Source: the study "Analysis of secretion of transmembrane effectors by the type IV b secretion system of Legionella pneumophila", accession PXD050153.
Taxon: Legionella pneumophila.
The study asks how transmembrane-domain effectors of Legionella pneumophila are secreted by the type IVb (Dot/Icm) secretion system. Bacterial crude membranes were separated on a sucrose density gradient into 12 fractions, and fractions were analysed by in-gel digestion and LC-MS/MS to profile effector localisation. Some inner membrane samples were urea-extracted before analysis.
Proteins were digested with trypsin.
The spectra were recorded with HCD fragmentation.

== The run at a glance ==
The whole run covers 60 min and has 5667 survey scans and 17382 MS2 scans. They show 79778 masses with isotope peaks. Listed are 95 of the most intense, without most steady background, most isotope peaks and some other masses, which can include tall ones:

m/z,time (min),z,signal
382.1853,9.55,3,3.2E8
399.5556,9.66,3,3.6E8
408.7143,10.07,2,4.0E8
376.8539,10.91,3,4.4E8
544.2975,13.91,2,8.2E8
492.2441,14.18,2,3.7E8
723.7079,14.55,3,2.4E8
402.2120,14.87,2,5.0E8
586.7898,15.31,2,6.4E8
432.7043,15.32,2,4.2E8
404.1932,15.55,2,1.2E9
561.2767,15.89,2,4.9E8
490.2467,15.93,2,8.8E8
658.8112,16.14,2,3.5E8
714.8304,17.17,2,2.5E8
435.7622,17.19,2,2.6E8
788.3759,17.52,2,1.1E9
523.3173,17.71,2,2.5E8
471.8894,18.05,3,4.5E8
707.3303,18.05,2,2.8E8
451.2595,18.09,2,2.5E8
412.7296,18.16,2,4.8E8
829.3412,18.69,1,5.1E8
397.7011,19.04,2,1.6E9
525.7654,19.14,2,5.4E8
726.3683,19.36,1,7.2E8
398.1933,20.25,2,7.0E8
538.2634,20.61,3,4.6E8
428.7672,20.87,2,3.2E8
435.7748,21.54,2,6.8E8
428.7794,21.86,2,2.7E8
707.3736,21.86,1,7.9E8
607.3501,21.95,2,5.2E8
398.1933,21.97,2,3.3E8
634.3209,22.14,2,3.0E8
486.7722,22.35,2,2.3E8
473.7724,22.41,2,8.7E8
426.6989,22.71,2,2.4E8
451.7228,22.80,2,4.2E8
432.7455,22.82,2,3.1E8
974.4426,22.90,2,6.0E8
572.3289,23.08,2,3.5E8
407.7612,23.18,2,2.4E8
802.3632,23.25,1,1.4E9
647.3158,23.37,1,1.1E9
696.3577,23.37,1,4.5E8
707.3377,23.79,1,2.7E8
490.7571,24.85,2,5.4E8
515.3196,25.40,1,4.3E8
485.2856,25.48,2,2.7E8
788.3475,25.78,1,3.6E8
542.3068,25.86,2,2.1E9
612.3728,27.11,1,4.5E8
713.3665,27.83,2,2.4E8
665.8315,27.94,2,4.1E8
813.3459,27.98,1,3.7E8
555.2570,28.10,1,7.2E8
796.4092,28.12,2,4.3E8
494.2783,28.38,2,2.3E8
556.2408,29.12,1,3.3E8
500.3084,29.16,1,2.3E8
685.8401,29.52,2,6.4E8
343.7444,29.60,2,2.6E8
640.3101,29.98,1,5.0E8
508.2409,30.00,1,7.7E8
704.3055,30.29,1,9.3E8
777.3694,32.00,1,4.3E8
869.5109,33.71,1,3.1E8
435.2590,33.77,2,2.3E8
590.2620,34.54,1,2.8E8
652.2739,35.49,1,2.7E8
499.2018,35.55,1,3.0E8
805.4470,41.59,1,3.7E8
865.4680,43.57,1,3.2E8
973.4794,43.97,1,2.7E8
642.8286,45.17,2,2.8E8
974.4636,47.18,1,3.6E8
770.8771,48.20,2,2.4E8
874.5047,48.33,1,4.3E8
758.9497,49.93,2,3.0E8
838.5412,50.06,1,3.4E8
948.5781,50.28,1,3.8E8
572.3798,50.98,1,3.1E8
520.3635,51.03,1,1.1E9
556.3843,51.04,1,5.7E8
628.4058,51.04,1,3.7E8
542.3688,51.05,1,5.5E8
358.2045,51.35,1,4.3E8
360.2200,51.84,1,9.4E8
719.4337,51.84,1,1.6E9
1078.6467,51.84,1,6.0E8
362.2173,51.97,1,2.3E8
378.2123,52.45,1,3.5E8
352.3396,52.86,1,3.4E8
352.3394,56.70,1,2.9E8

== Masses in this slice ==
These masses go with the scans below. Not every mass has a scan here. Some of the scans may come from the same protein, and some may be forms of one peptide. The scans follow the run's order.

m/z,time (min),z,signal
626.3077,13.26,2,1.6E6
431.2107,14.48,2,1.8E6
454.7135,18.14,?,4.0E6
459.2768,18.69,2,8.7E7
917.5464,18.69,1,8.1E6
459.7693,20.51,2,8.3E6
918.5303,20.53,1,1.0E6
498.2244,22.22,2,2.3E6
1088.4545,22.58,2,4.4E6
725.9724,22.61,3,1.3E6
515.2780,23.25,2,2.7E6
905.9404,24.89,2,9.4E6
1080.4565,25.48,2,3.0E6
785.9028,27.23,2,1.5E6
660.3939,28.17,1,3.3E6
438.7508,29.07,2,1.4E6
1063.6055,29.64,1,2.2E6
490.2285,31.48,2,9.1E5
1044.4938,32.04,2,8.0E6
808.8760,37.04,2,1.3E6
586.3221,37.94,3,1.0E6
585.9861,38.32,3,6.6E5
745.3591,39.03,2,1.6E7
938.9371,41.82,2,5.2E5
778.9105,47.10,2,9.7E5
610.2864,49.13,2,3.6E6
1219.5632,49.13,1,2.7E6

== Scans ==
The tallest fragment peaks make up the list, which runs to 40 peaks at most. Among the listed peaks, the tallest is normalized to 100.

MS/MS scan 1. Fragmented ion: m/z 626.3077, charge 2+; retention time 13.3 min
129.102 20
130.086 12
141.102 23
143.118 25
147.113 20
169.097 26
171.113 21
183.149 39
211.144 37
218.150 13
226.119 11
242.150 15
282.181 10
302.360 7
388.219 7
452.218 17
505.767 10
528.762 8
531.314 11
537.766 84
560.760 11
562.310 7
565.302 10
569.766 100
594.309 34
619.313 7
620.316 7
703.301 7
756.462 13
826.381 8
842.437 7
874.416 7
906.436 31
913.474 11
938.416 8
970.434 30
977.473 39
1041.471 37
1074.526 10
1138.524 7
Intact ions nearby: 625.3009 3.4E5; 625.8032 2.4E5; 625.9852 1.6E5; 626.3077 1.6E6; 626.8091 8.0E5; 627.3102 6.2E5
Leading candidate: LPAGSNM[Oxidation]ISM[Oxidation]AK [very high, 99%]
From: Tryptophan/tyrosine permease (C3928_03945, A0A2S6F3G4)
What each peak is: 569.766 -> y11^2, 537.766 -> y11-CH4SO^2, 977.473 -> y10-CH4SO, 183.149 -> a2, 1041.471 -> y10, 211.144 -> b2, 594.309 -> precursor-CH4SO^2, 906.436 -> y9-CH4SO, 970.434 -> y9, 169.097 -> internal-PA, 141.102 -> internal-PA-CO, 147.113 -> y1, 129.102 -> y1-H2O, 452.218 -> y4, 218.150 -> y2, 130.086 -> y1-NH3, 226.119 -> internal-PAG, 560.760 -> y11-H2O^2, 1074.526 -> y11-CH4SO, 565.302 -> y5, 282.181 -> b3, 826.381 -> y7, 1138.524 -> y11, 388.219 -> y4-CH4SO

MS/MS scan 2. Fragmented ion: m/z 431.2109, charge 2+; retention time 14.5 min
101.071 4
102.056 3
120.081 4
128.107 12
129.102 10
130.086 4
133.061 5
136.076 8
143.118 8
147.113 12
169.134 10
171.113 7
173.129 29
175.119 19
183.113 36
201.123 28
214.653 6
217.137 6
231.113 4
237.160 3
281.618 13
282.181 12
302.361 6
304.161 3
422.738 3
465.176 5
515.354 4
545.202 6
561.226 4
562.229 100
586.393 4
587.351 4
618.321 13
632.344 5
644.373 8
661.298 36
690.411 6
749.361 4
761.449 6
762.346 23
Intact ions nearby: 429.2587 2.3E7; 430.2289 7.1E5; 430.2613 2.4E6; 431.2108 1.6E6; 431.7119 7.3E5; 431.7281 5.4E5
Leading candidate: no peptide assigned

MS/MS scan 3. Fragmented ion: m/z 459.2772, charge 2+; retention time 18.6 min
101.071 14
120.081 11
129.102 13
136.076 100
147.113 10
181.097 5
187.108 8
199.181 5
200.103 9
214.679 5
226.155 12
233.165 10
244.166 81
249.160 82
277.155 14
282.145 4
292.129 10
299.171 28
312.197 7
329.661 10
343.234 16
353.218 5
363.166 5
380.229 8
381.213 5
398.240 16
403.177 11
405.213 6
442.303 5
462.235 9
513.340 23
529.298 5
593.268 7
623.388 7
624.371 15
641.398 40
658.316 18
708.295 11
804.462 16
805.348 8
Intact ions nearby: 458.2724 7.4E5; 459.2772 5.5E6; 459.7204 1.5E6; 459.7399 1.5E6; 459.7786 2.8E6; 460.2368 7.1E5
Leading candidate: LYQAVVPK [very high, 99%]
From: VacJ family lipoprotein (JBJ86_07715, A0AAP3MBS4)
What each peak is: 136.076 -> imm(Y), 249.160 -> a2, 244.166 -> y2, 641.398 -> y6, 299.171 -> internal-QAV, 513.340 -> y5, 804.462 -> y7, 398.240 -> internal-QAVV, 343.234 -> y3, 624.371 -> y6-NH3, 101.071 -> imm(Q), 277.155 -> b2, 129.102 -> y1-H2O, 226.155 -> y2-H2O, 147.113 -> y1, 292.129 -> internal-YQ, 462.235 -> internal-YQAV, 200.103 -> internal-QA, 405.213 -> b3, 442.303 -> y4, 363.166 -> internal-YQA

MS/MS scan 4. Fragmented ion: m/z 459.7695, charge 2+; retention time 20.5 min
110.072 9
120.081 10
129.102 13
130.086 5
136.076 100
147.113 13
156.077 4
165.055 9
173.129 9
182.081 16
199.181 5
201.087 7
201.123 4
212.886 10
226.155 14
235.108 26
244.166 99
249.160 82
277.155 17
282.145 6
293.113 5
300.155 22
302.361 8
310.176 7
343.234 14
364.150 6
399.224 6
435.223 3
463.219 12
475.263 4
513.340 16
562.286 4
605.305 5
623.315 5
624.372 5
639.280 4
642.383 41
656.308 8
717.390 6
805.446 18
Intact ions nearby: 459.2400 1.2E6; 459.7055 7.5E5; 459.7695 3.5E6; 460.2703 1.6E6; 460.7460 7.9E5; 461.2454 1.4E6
Compared with scan 3, the neutral mass is about 0.98 Da heavier. Shared peaks include scan 3's b2, y1, y2, y3 and y5. Shifted by that mass: that scan's y6 to 642.383, y7 to 805.446.
Leading candidate: LYQ[Deamidated]AVVPK [very high, 99%]
From: VacJ family lipoprotein (JBJ86_07715, A0AAP3MBS4)
What each peak is: 136.076 -> imm(Y), 244.166 -> y2, 249.160 -> a2, 642.383 -> y6, 300.155 -> internal-Q[Deamidated]AV, 805.446 -> y7, 277.155 -> b2, 513.340 -> y5, 343.234 -> y3, 226.155 -> y2-H2O, 129.102 -> y1-H2O, 147.113 -> y1, 463.219 -> internal-YQ[Deamidated]AV, 201.087 -> internal-Q[Deamidated]A, 399.224 -> internal-Q[Deamidated]AVV, 364.150 -> internal-YQ[Deamidated]A, 130.086 -> y1-NH3, 293.113 -> internal-YQ[Deamidated]

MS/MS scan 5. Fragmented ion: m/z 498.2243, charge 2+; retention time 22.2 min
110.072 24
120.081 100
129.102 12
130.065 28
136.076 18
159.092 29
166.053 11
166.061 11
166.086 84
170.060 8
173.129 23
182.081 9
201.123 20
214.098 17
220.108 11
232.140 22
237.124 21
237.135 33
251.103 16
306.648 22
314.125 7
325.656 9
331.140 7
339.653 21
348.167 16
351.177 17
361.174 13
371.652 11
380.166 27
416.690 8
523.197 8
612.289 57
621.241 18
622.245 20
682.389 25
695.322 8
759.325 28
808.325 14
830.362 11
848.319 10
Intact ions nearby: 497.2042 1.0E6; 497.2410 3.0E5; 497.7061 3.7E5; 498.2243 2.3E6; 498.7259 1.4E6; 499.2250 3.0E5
Leading candidate: VHNFNM[Oxidation]AF [very high, 98%]
From: VacJ family lipoprotein (JBJ86_07715, A0AAP3MBS4)
What each peak is: 120.081 -> imm(F), 166.086 -> y1, 612.289 -> b5, 237.135 -> b2, 759.325 -> b6, 380.166 -> b6^2, 110.072 -> imm(H), 306.648 -> b5^2, 237.124 -> y2, 351.177 -> b3, 830.362 -> b7, 371.652 -> b6-NH3^2, 523.197 -> internal-NFNM[Oxidation], 695.322 -> b6-CH4SO

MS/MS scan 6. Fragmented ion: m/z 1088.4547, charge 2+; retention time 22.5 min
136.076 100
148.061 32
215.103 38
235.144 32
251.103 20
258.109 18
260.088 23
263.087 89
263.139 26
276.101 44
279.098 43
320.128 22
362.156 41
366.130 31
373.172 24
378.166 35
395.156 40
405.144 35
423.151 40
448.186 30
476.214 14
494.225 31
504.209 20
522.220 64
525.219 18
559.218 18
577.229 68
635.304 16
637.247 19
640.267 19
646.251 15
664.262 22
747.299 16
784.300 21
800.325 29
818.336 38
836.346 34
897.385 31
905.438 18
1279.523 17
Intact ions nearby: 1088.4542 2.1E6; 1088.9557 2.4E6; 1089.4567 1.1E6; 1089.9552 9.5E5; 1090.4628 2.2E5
Leading candidate: TAM[Oxidation]QESTASNNQLGSDYVDE [very high, 99%]
From: VacJ family lipoprotein (JBJ86_07715, A0AAP3MBS4)
What each peak is: 136.076 -> imm(Y), 263.087 -> y2, 577.229 -> b5, 276.101 -> internal-M[Oxidation]Q, 279.098 -> internal-DY, 362.156 -> y3, 423.151 -> internal-GSDY, 818.336 -> b8-H2O, 215.103 -> internal-VD, 378.166 -> internal-DYV, 405.144 -> internal-M[Oxidation]QE, 836.346 -> b8, 148.061 -> y1, 235.144 -> internal-YV-CO, 366.130 -> internal-SDY, 897.385 -> y8, 448.186 -> b4, 263.139 -> internal-YV, 373.172 -> internal-LGSD, 260.088 -> internal-GSD, 664.262 -> b6, 320.128 -> b3, 784.300 -> y7, 251.103 -> internal-DY-CO, 258.109 -> internal-QE, 525.219 -> y4, 559.218 -> b5-H2O, 1279.523 -> b12, 747.299 -> b7-H2O, 646.251 -> b6-H2O

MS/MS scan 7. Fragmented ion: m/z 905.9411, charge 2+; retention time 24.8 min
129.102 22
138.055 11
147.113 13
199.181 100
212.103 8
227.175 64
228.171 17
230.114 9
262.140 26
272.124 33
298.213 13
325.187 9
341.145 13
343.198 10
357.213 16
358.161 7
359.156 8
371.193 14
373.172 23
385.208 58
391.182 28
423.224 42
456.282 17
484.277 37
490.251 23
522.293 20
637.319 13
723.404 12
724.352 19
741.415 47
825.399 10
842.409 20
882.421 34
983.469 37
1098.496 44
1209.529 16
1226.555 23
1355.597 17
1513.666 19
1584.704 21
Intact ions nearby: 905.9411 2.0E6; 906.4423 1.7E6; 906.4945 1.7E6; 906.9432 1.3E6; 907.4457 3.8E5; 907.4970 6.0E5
Leading candidate: LIAGTEQDTGTSFVEDK [very high, 99%]
From: VacJ family lipoprotein (JBJ86_07715, A0AAP3MBS4)
What each peak is: 199.181 -> a2, 227.175 -> b2, 1098.496 -> y10, 983.469 -> y9, 882.421 -> y8, 391.182 -> y3, 262.140 -> y2, 373.172 -> y3-H2O, 1226.555 -> y11, 490.251 -> y4, 129.102 -> y1-H2O, 1584.704 -> y15, 724.352 -> y6, 1513.666 -> y14, 1355.597 -> y12, 456.282 -> b5, 1209.529 -> y11-NH3, 341.145 -> internal-TEQ-H2O, 637.319 -> y5, 147.113 -> y1, 298.213 -> b3, 343.198 -> internal-IAGT, 825.399 -> y7, 230.114 -> internal-AGT, 212.103 -> internal-AGT-H2O, 359.156 -> internal-TEQ

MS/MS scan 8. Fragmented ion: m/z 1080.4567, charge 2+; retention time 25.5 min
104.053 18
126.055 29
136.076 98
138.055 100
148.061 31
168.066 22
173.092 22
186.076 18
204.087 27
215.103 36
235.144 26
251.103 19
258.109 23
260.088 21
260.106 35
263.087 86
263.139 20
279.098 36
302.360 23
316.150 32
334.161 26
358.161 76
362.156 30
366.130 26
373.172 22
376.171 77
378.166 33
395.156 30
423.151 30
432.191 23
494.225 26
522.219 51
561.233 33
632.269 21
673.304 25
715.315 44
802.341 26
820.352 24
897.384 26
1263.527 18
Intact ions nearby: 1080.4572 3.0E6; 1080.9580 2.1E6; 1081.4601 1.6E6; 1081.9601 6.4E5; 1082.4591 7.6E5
Compared with scan 6, the neutral mass is about 16.00 Da lighter. Shared peaks include that scan's y1, y2, y3 and y8. Moved by the same mass: scan 6's b4 to 432.191, b5 to 561.233, b8 to 820.352, b12 to 1263.527.
Leading candidate: TAMQESTASNNQLGSDYVDE [high, 90%]
From: VacJ family lipoprotein (JBJ86_07715, A0AAP3MBS4)
What each peak is: 136.076 -> imm(Y), 263.087 -> y2, 561.233 -> b5, 378.166 -> internal-DYV, 148.061 -> y1, 362.156 -> y3, 423.151 -> internal-GSDY, 802.341 -> b8-H2O, 897.384 -> y8, 366.130 -> internal-SDY, 820.352 -> b8, 432.191 -> b4, 173.092 -> b2, 373.172 -> internal-LGSD, 260.088 -> internal-GSD, 1263.527 -> b12, 104.053 -> imm(M)

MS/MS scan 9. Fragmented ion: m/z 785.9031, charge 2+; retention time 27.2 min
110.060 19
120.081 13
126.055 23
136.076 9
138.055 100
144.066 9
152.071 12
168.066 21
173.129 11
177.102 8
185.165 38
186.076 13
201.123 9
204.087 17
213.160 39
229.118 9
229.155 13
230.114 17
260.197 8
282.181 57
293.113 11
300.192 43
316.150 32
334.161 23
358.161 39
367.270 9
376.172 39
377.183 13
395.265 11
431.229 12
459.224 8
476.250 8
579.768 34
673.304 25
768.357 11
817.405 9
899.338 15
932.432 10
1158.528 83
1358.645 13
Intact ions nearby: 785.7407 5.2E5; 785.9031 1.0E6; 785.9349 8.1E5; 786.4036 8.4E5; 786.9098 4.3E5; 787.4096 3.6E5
Leading candidate: VLSLPEDANQEDIK [high, 90%]
From: Hsp20/alpha crystallin family protein (C3928_11180, A0A2S6EWT1)
What each peak is: 1158.528 -> y10, 282.181 -> b3-H2O, 300.192 -> b3, 358.161 -> internal-EDI, 213.160 -> b2, 185.165 -> a2, 579.768 -> y10^2, 1358.645 -> y12, 395.265 -> b4-H2O, 932.432 -> y8, 817.405 -> y7, 260.197 -> y2

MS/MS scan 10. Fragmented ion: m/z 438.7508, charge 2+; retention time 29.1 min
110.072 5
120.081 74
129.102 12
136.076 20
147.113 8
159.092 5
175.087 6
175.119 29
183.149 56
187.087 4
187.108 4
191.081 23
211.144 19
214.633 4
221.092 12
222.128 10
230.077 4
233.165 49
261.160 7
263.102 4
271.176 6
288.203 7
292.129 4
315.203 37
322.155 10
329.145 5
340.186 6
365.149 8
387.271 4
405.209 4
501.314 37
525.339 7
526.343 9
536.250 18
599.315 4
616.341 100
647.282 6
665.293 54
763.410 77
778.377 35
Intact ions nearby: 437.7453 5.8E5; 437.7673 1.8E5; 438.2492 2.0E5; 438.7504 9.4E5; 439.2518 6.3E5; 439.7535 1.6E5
Leading candidate: IFDNVLR [very high, 99%]
From: Hsp20/alpha crystallin family protein (C3928_11180, A0A2S6EWT1)
What each peak is: 616.341 -> y5, 763.410 -> y6, 120.081 -> imm(F), 233.165 -> a2, 501.314 -> y4, 175.119 -> y1, 261.160 -> b2, 288.203 -> y2, 271.176 -> y2-NH3, 329.145 -> internal-DNV, 387.271 -> y3, 599.315 -> y5-NH3, 230.077 -> internal-DN, 263.102 -> internal-FD

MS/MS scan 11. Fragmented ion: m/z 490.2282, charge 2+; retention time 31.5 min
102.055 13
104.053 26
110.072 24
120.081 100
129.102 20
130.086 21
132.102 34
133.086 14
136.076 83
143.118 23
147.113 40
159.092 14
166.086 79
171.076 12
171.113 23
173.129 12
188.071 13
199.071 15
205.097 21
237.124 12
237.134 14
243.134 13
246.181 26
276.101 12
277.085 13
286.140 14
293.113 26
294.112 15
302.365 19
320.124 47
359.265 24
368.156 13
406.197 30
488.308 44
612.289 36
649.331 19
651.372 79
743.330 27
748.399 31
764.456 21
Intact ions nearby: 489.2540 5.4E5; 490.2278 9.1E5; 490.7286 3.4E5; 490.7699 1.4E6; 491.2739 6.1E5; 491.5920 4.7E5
Compared with scan 5, this peptide measures about 15.99 Da lighter. Shared peaks include that scan's b2, b5, y1 and y2. Moved by the same mass: that scan's b6 to 743.330.
Leading candidate: VHNFNMAF [high, 95%]
From: VacJ family lipoprotein (JBJ86_07715, A0AAP3MBS4)
What each peak is: 120.081 -> imm(F), 166.086 -> y1, 612.289 -> b5, 743.330 -> b6, 104.053 -> imm(M), 110.072 -> imm(H), 237.134 -> b2, 237.124 -> y2

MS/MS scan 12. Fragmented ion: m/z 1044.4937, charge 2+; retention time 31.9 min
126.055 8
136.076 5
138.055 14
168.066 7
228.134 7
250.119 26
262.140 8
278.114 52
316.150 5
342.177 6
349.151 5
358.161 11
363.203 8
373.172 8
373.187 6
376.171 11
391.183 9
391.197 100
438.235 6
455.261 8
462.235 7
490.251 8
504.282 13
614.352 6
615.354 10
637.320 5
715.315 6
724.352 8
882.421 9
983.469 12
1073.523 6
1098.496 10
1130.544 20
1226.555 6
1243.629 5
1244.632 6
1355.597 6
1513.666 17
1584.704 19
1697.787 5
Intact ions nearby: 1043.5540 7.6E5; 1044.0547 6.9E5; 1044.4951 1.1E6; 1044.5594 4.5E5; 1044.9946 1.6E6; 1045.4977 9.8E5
Relative to scan 7, the neutral mass is about 277.11 Da heavier. Shared peaks include scan 7's y6, y8, y9, y10, y11, y12, y14 and y15. Moved by the same mass: that scan's b2 to 504.282 (b4 here).
Leading candidate: NYLIAGTEQDTGTSFVEDK [very high, 99%]
From: VacJ family lipoprotein (JBJ86_07715, A0AAP3MBS4)
What each peak is: 391.197 -> b3, 278.114 -> b2, 250.119 -> a2, 1584.704 -> y15, 1513.666 -> y14, 504.282 -> b4, 983.469 -> y9, 1098.496 -> y10, 391.183 -> y3, 882.421 -> y8, 490.251 -> y4, 262.140 -> y2, 363.203 -> a3, 373.172 -> y3-H2O, 724.352 -> y6, 373.187 -> b3-H2O, 1355.597 -> y12, 1226.555 -> y11, 136.076 -> imm(Y), 637.320 -> y5

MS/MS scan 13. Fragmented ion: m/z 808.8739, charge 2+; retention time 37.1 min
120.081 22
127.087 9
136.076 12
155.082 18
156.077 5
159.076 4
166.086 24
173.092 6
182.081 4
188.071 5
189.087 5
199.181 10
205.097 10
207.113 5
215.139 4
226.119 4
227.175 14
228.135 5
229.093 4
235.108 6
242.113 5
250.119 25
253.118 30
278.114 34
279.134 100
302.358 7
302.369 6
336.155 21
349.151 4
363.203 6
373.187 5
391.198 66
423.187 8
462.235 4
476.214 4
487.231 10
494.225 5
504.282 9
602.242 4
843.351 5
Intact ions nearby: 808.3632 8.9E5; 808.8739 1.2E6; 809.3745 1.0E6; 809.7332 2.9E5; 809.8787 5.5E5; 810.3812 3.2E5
Relative to scan 12, the neutral mass is about 471.24 Da lighter. Shared peaks include scan 12's b2, b3 and b4. Moved by the same mass: scan 12's y5 to 166.086 (y1 here), y6 to 253.118 (y2 here).
Leading candidate: NYLIAGTEQDTGTSF [moderate, 80%]
From: VacJ family lipoprotein (JBJ86_07715, A0AAP3MBS4), if the peptide is right
What each peak is: 391.198 -> b3, 278.114 -> b2, 253.118 -> y2, 250.119 -> a2, 166.086 -> y1, 120.081 -> imm(F), 336.155 -> y3-H2O, 227.175 -> internal-LI, 136.076 -> imm(Y), 199.181 -> internal-LI-CO, 504.282 -> b4, 235.108 -> y2-H2O, 363.203 -> a3, 494.225 -> y5-H2O, 189.087 -> internal-TS, 373.187 -> b3-H2O, 159.076 -> internal-GT

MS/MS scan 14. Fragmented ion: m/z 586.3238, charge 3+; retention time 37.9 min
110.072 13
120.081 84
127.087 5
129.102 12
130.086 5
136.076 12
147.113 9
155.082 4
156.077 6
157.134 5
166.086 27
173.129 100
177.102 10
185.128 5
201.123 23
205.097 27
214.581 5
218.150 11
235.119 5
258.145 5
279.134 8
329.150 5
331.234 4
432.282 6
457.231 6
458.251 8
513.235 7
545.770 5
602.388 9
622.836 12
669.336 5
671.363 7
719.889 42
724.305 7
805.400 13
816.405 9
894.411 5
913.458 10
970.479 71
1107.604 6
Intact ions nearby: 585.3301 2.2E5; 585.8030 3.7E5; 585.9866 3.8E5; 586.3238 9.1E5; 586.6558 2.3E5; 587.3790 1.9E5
Leading candidate: FGLPPHYNDLGLTLAK via the M+1 peak [very high, 99%]
From: VacJ family lipoprotein (JBJ86_07715, A0AAP3MBS4)
What each peak is: 120.081 -> imm(F), 719.889 -> y13^2, 205.097 -> b2, 201.123 -> y2-NH3, 110.072 -> imm(H), 136.076 -> imm(Y), 129.102 -> y1-H2O, 622.836 -> y11^2, 218.150 -> y2, 177.102 -> a2, 147.113 -> y1, 602.388 -> y6, 671.363 -> y12^2, 724.305 -> internal-PPHYND, 1107.604 -> y10, 432.282 -> y4, 157.134 -> internal-LA-CO, 130.086 -> y1-NH3, 185.128 -> internal-LA, 235.119 -> internal-PH, 331.234 -> y3

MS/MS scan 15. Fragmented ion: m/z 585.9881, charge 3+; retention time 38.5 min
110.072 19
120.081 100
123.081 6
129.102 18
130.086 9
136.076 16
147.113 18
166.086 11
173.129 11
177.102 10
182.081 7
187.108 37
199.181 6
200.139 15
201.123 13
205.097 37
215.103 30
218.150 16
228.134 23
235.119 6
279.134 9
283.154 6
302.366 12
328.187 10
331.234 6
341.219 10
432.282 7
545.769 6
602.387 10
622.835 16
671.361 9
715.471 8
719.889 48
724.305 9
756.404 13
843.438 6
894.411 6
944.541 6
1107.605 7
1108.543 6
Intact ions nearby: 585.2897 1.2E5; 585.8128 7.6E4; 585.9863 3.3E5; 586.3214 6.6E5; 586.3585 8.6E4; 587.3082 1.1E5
Leading candidate: FGLPPHYNDLGLTLAK [very high, 99%]
From: VacJ family lipoprotein (JBJ86_07715, A0AAP3MBS4)
What each peak is: 120.081 -> imm(F), 719.889 -> y13^2, 205.097 -> b2, 110.072 -> imm(H), 147.113 -> y1, 129.102 -> y1-H2O, 622.835 -> y11^2, 136.076 -> imm(Y), 218.150 -> y2, 200.139 -> y2-H2O, 201.123 -> y2-NH3, 602.387 -> y6, 177.102 -> a2, 724.305 -> internal-PPHYND, 130.086 -> y1-NH3, 671.361 -> y12^2, 715.471 -> y7, 432.282 -> y4, 1107.605 -> y10, 331.234 -> y3, 235.119 -> internal-PH, 944.541 -> y9

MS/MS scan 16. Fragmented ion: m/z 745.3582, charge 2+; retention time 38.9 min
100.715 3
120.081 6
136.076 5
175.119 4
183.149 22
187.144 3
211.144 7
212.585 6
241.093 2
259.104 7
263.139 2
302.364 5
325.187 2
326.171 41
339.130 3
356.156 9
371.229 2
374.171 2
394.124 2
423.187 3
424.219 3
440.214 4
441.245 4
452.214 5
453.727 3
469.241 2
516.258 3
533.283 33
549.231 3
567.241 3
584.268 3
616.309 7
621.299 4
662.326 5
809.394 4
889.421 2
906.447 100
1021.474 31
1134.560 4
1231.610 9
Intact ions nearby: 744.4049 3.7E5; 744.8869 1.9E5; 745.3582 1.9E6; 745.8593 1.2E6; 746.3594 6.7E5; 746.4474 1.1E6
Leading candidate: GSNPIDPFEPFNR [very high, 99%]
From: VacJ family lipoprotein (JBJ86_07715, A0AAP3MBS4)
What each peak is: 906.447 -> y7, 326.171 -> internal-PID, 533.283 -> y4, 1021.474 -> y8, 183.149 -> internal-PI-CO, 1231.610 -> y10, 356.156 -> b4, 616.309 -> y10^2, 211.144 -> internal-PI, 259.104 -> b3, 120.081 -> imm(F), 662.326 -> y5, 452.214 -> b5-NH3, 809.394 -> y6, 440.214 -> internal-NPID, 1134.560 -> y9, 441.245 -> a5, 175.119 -> y1, 567.241 -> b6-NH3, 339.130 -> b4-NH3, 453.727 -> y7^2, 516.258 -> y4-NH3, 584.268 -> b6, 889.421 -> y7-NH3, 469.241 -> b5, 241.093 -> b3-H2O, 374.171 -> internal-PFE, 325.187 -> internal-NPI

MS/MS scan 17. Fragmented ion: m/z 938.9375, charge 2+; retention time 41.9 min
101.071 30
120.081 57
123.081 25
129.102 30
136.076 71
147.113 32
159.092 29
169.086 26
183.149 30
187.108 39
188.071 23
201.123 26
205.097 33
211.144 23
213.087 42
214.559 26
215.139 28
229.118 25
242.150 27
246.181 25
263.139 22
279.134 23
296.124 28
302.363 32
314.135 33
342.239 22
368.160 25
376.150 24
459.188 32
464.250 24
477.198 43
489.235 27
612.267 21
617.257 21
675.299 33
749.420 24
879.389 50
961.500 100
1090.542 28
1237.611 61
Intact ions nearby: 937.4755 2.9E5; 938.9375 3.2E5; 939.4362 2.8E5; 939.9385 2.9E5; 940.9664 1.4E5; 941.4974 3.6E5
Leading candidate: YPDTYFEPDFEQVVK [very high, 99%]
From: Alpha/beta hydrolase (JBJ86_10725, A0AAN5PKK8)
What each peak is: 961.500 -> y8, 136.076 -> imm(Y), 1237.611 -> y10, 120.081 -> imm(F), 477.198 -> b4, 314.135 -> internal-PDT, 147.113 -> y1, 459.188 -> b4-H2O, 129.102 -> y1-H2O, 101.071 -> imm(Q), 1090.542 -> y9, 296.124 -> internal-PDT-H2O, 246.181 -> y2, 749.420 -> y6, 376.150 -> b3, 617.257 -> internal-PDFEQ

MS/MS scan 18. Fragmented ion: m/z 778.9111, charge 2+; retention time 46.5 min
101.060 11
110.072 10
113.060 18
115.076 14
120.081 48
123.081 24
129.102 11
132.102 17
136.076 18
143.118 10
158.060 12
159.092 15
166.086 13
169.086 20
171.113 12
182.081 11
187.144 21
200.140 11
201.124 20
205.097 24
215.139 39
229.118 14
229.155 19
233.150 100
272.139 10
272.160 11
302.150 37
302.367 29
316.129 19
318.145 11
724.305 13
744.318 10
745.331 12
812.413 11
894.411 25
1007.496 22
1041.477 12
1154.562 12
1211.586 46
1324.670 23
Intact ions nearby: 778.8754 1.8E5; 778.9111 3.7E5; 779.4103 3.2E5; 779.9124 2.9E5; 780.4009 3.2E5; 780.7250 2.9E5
Relative to scan 15, this peptide measures about 199.13 Da lighter. Shared peaks include that scan's b2. Shifted by that mass: scan 15's y3 to 132.102 (y1 here), y4 to 233.150 (y2 here).
Leading candidate: FGLPPHYNDLGLTL [very high, 98%]
From: VacJ family lipoprotein (JBJ86_07715, A0AAP3MBS4)
What each peak is: 233.150 -> y2, 120.081 -> imm(F), 1211.586 -> b11, 215.139 -> y2-H2O, 205.097 -> b2, 1324.670 -> b12, 201.124 -> internal-DL-CO, 136.076 -> imm(Y), 132.102 -> y1, 229.118 -> internal-DL, 724.305 -> internal-PPHYND, 1154.562 -> b10, 1041.477 -> b9, 171.113 -> internal-GL, 272.160 -> internal-GLT, 812.413 -> b7, 110.072 -> imm(H), 143.118 -> internal-GL-CO

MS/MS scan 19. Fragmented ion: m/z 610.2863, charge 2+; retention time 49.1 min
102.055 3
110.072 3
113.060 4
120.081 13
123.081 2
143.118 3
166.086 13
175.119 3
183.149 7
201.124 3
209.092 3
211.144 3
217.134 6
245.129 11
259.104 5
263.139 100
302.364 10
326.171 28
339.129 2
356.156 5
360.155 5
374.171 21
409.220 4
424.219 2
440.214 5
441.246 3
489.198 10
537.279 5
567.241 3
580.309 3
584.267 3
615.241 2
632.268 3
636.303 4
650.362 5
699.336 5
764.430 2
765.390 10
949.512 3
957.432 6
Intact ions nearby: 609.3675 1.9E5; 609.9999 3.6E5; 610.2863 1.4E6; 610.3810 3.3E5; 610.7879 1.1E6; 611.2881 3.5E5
Against scan 16, this peptide measures about 270.14 Da lighter. Shared peaks include that scan's b3, b4 and b6. Shifted by that mass: scan 16's y4 to 263.139 (y2 here), y7 to 636.303 (y5 here).
Leading candidate: GSNPIDPFEPF [very high, 99%]
From: VacJ family lipoprotein (JBJ86_07715, A0AAP3MBS4)
What each peak is: 263.139 -> y2, 326.171 -> internal-PID, 374.171 -> y3-H2O, 120.081 -> imm(F), 166.086 -> y1, 245.129 -> y2-H2O, 489.198 -> internal-DPFE, 183.149 -> internal-PI-CO, 957.432 -> b9, 360.155 -> internal-DPF, 356.156 -> b4, 699.336 -> internal-PIDPFE, 259.104 -> b3, 440.214 -> internal-NPID, 636.303 -> y5, 584.267 -> b6, 567.241 -> b6-NH3, 211.144 -> internal-PI, 102.055 -> imm(E), 339.129 -> b4-NH3

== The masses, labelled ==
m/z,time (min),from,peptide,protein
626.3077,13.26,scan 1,LPAGSNM[Oxidation]ISM[Oxidation]AK,Tryptophan/tyrosine permease (A0A2S6F3G4)
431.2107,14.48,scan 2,unknown,-
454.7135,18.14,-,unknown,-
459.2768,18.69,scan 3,LYQAVVPK,VacJ family lipoprotein (A0AAP3MBS4)
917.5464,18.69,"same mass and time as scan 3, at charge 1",LYQAVVPK,VacJ family lipoprotein (A0AAP3MBS4)
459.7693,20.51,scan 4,LYQ[Deamidated]AVVPK,VacJ family lipoprotein (A0AAP3MBS4)
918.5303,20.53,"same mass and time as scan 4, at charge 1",LYQ[Deamidated]AVVPK,VacJ family lipoprotein (A0AAP3MBS4)
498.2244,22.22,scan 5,VHNFNM[Oxidation]AF,VacJ family lipoprotein (A0AAP3MBS4)
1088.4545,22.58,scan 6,TAM[Oxidation]QESTASNNQLGSDYVDE,VacJ family lipoprotein (A0AAP3MBS4)
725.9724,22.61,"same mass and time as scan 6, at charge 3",TAM[Oxidation]QESTASNNQLGSDYVDE,VacJ family lipoprotein (A0AAP3MBS4)
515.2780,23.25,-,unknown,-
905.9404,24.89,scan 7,LIAGTEQDTGTSFVEDK,VacJ family lipoprotein (A0AAP3MBS4)
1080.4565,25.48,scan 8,TAMQESTASNNQLGSDYVDE,VacJ family lipoprotein (A0AAP3MBS4)
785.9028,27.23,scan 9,VLSLPEDANQEDIK,Hsp20/alpha crystallin family protein (A0A2S6EWT1)
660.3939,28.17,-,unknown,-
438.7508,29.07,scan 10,IFDNVLR,Hsp20/alpha crystallin family protein (A0A2S6EWT1)
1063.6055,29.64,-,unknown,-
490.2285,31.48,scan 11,VHNFNMAF,VacJ family lipoprotein (A0AAP3MBS4)
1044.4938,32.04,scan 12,NYLIAGTEQDTGTSFVEDK,VacJ family lipoprotein (A0AAP3MBS4)
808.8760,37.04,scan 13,NYLIAGTEQDTGTSF (uncertain),"VacJ family lipoprotein (A0AAP3MBS4), if the peptide is right"
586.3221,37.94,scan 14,FGLPPHYNDLGLTLAK via the M+1 peak,VacJ family lipoprotein (A0AAP3MBS4)
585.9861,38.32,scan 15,FGLPPHYNDLGLTLAK,VacJ family lipoprotein (A0AAP3MBS4)
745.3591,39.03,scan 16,GSNPIDPFEPFNR,VacJ family lipoprotein (A0AAP3MBS4)
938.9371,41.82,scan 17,YPDTYFEPDFEQVVK,Alpha/beta hydrolase (A0AAN5PKK8)
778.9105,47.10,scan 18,FGLPPHYNDLGLTL,VacJ family lipoprotein (A0AAP3MBS4)
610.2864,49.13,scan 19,GSNPIDPFEPF,VacJ family lipoprotein (A0AAP3MBS4)
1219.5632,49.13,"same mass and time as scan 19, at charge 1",GSNPIDPFEPF,VacJ family lipoprotein (A0AAP3MBS4)

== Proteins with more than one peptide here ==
- Scans 3, 4, 5, 6, 7, 8, 11, 12, 14, 15, 16, 18 and 19: 9 peptides of VacJ family lipoprotein (JBJ86_07715, A0AAP3MBS4). These scans cover residues 23-35, 37-44, 55-62, 118-133, 218-236 and 241-260 of its 260 residues. Scan 13 may belong here too.
- Scans 9 and 10: 2 peptides of Hsp20/alpha crystallin family protein (C3928_11180, A0A2S6EWT1). These scans cover residues 51-57 and 145-158 of its 189 residues.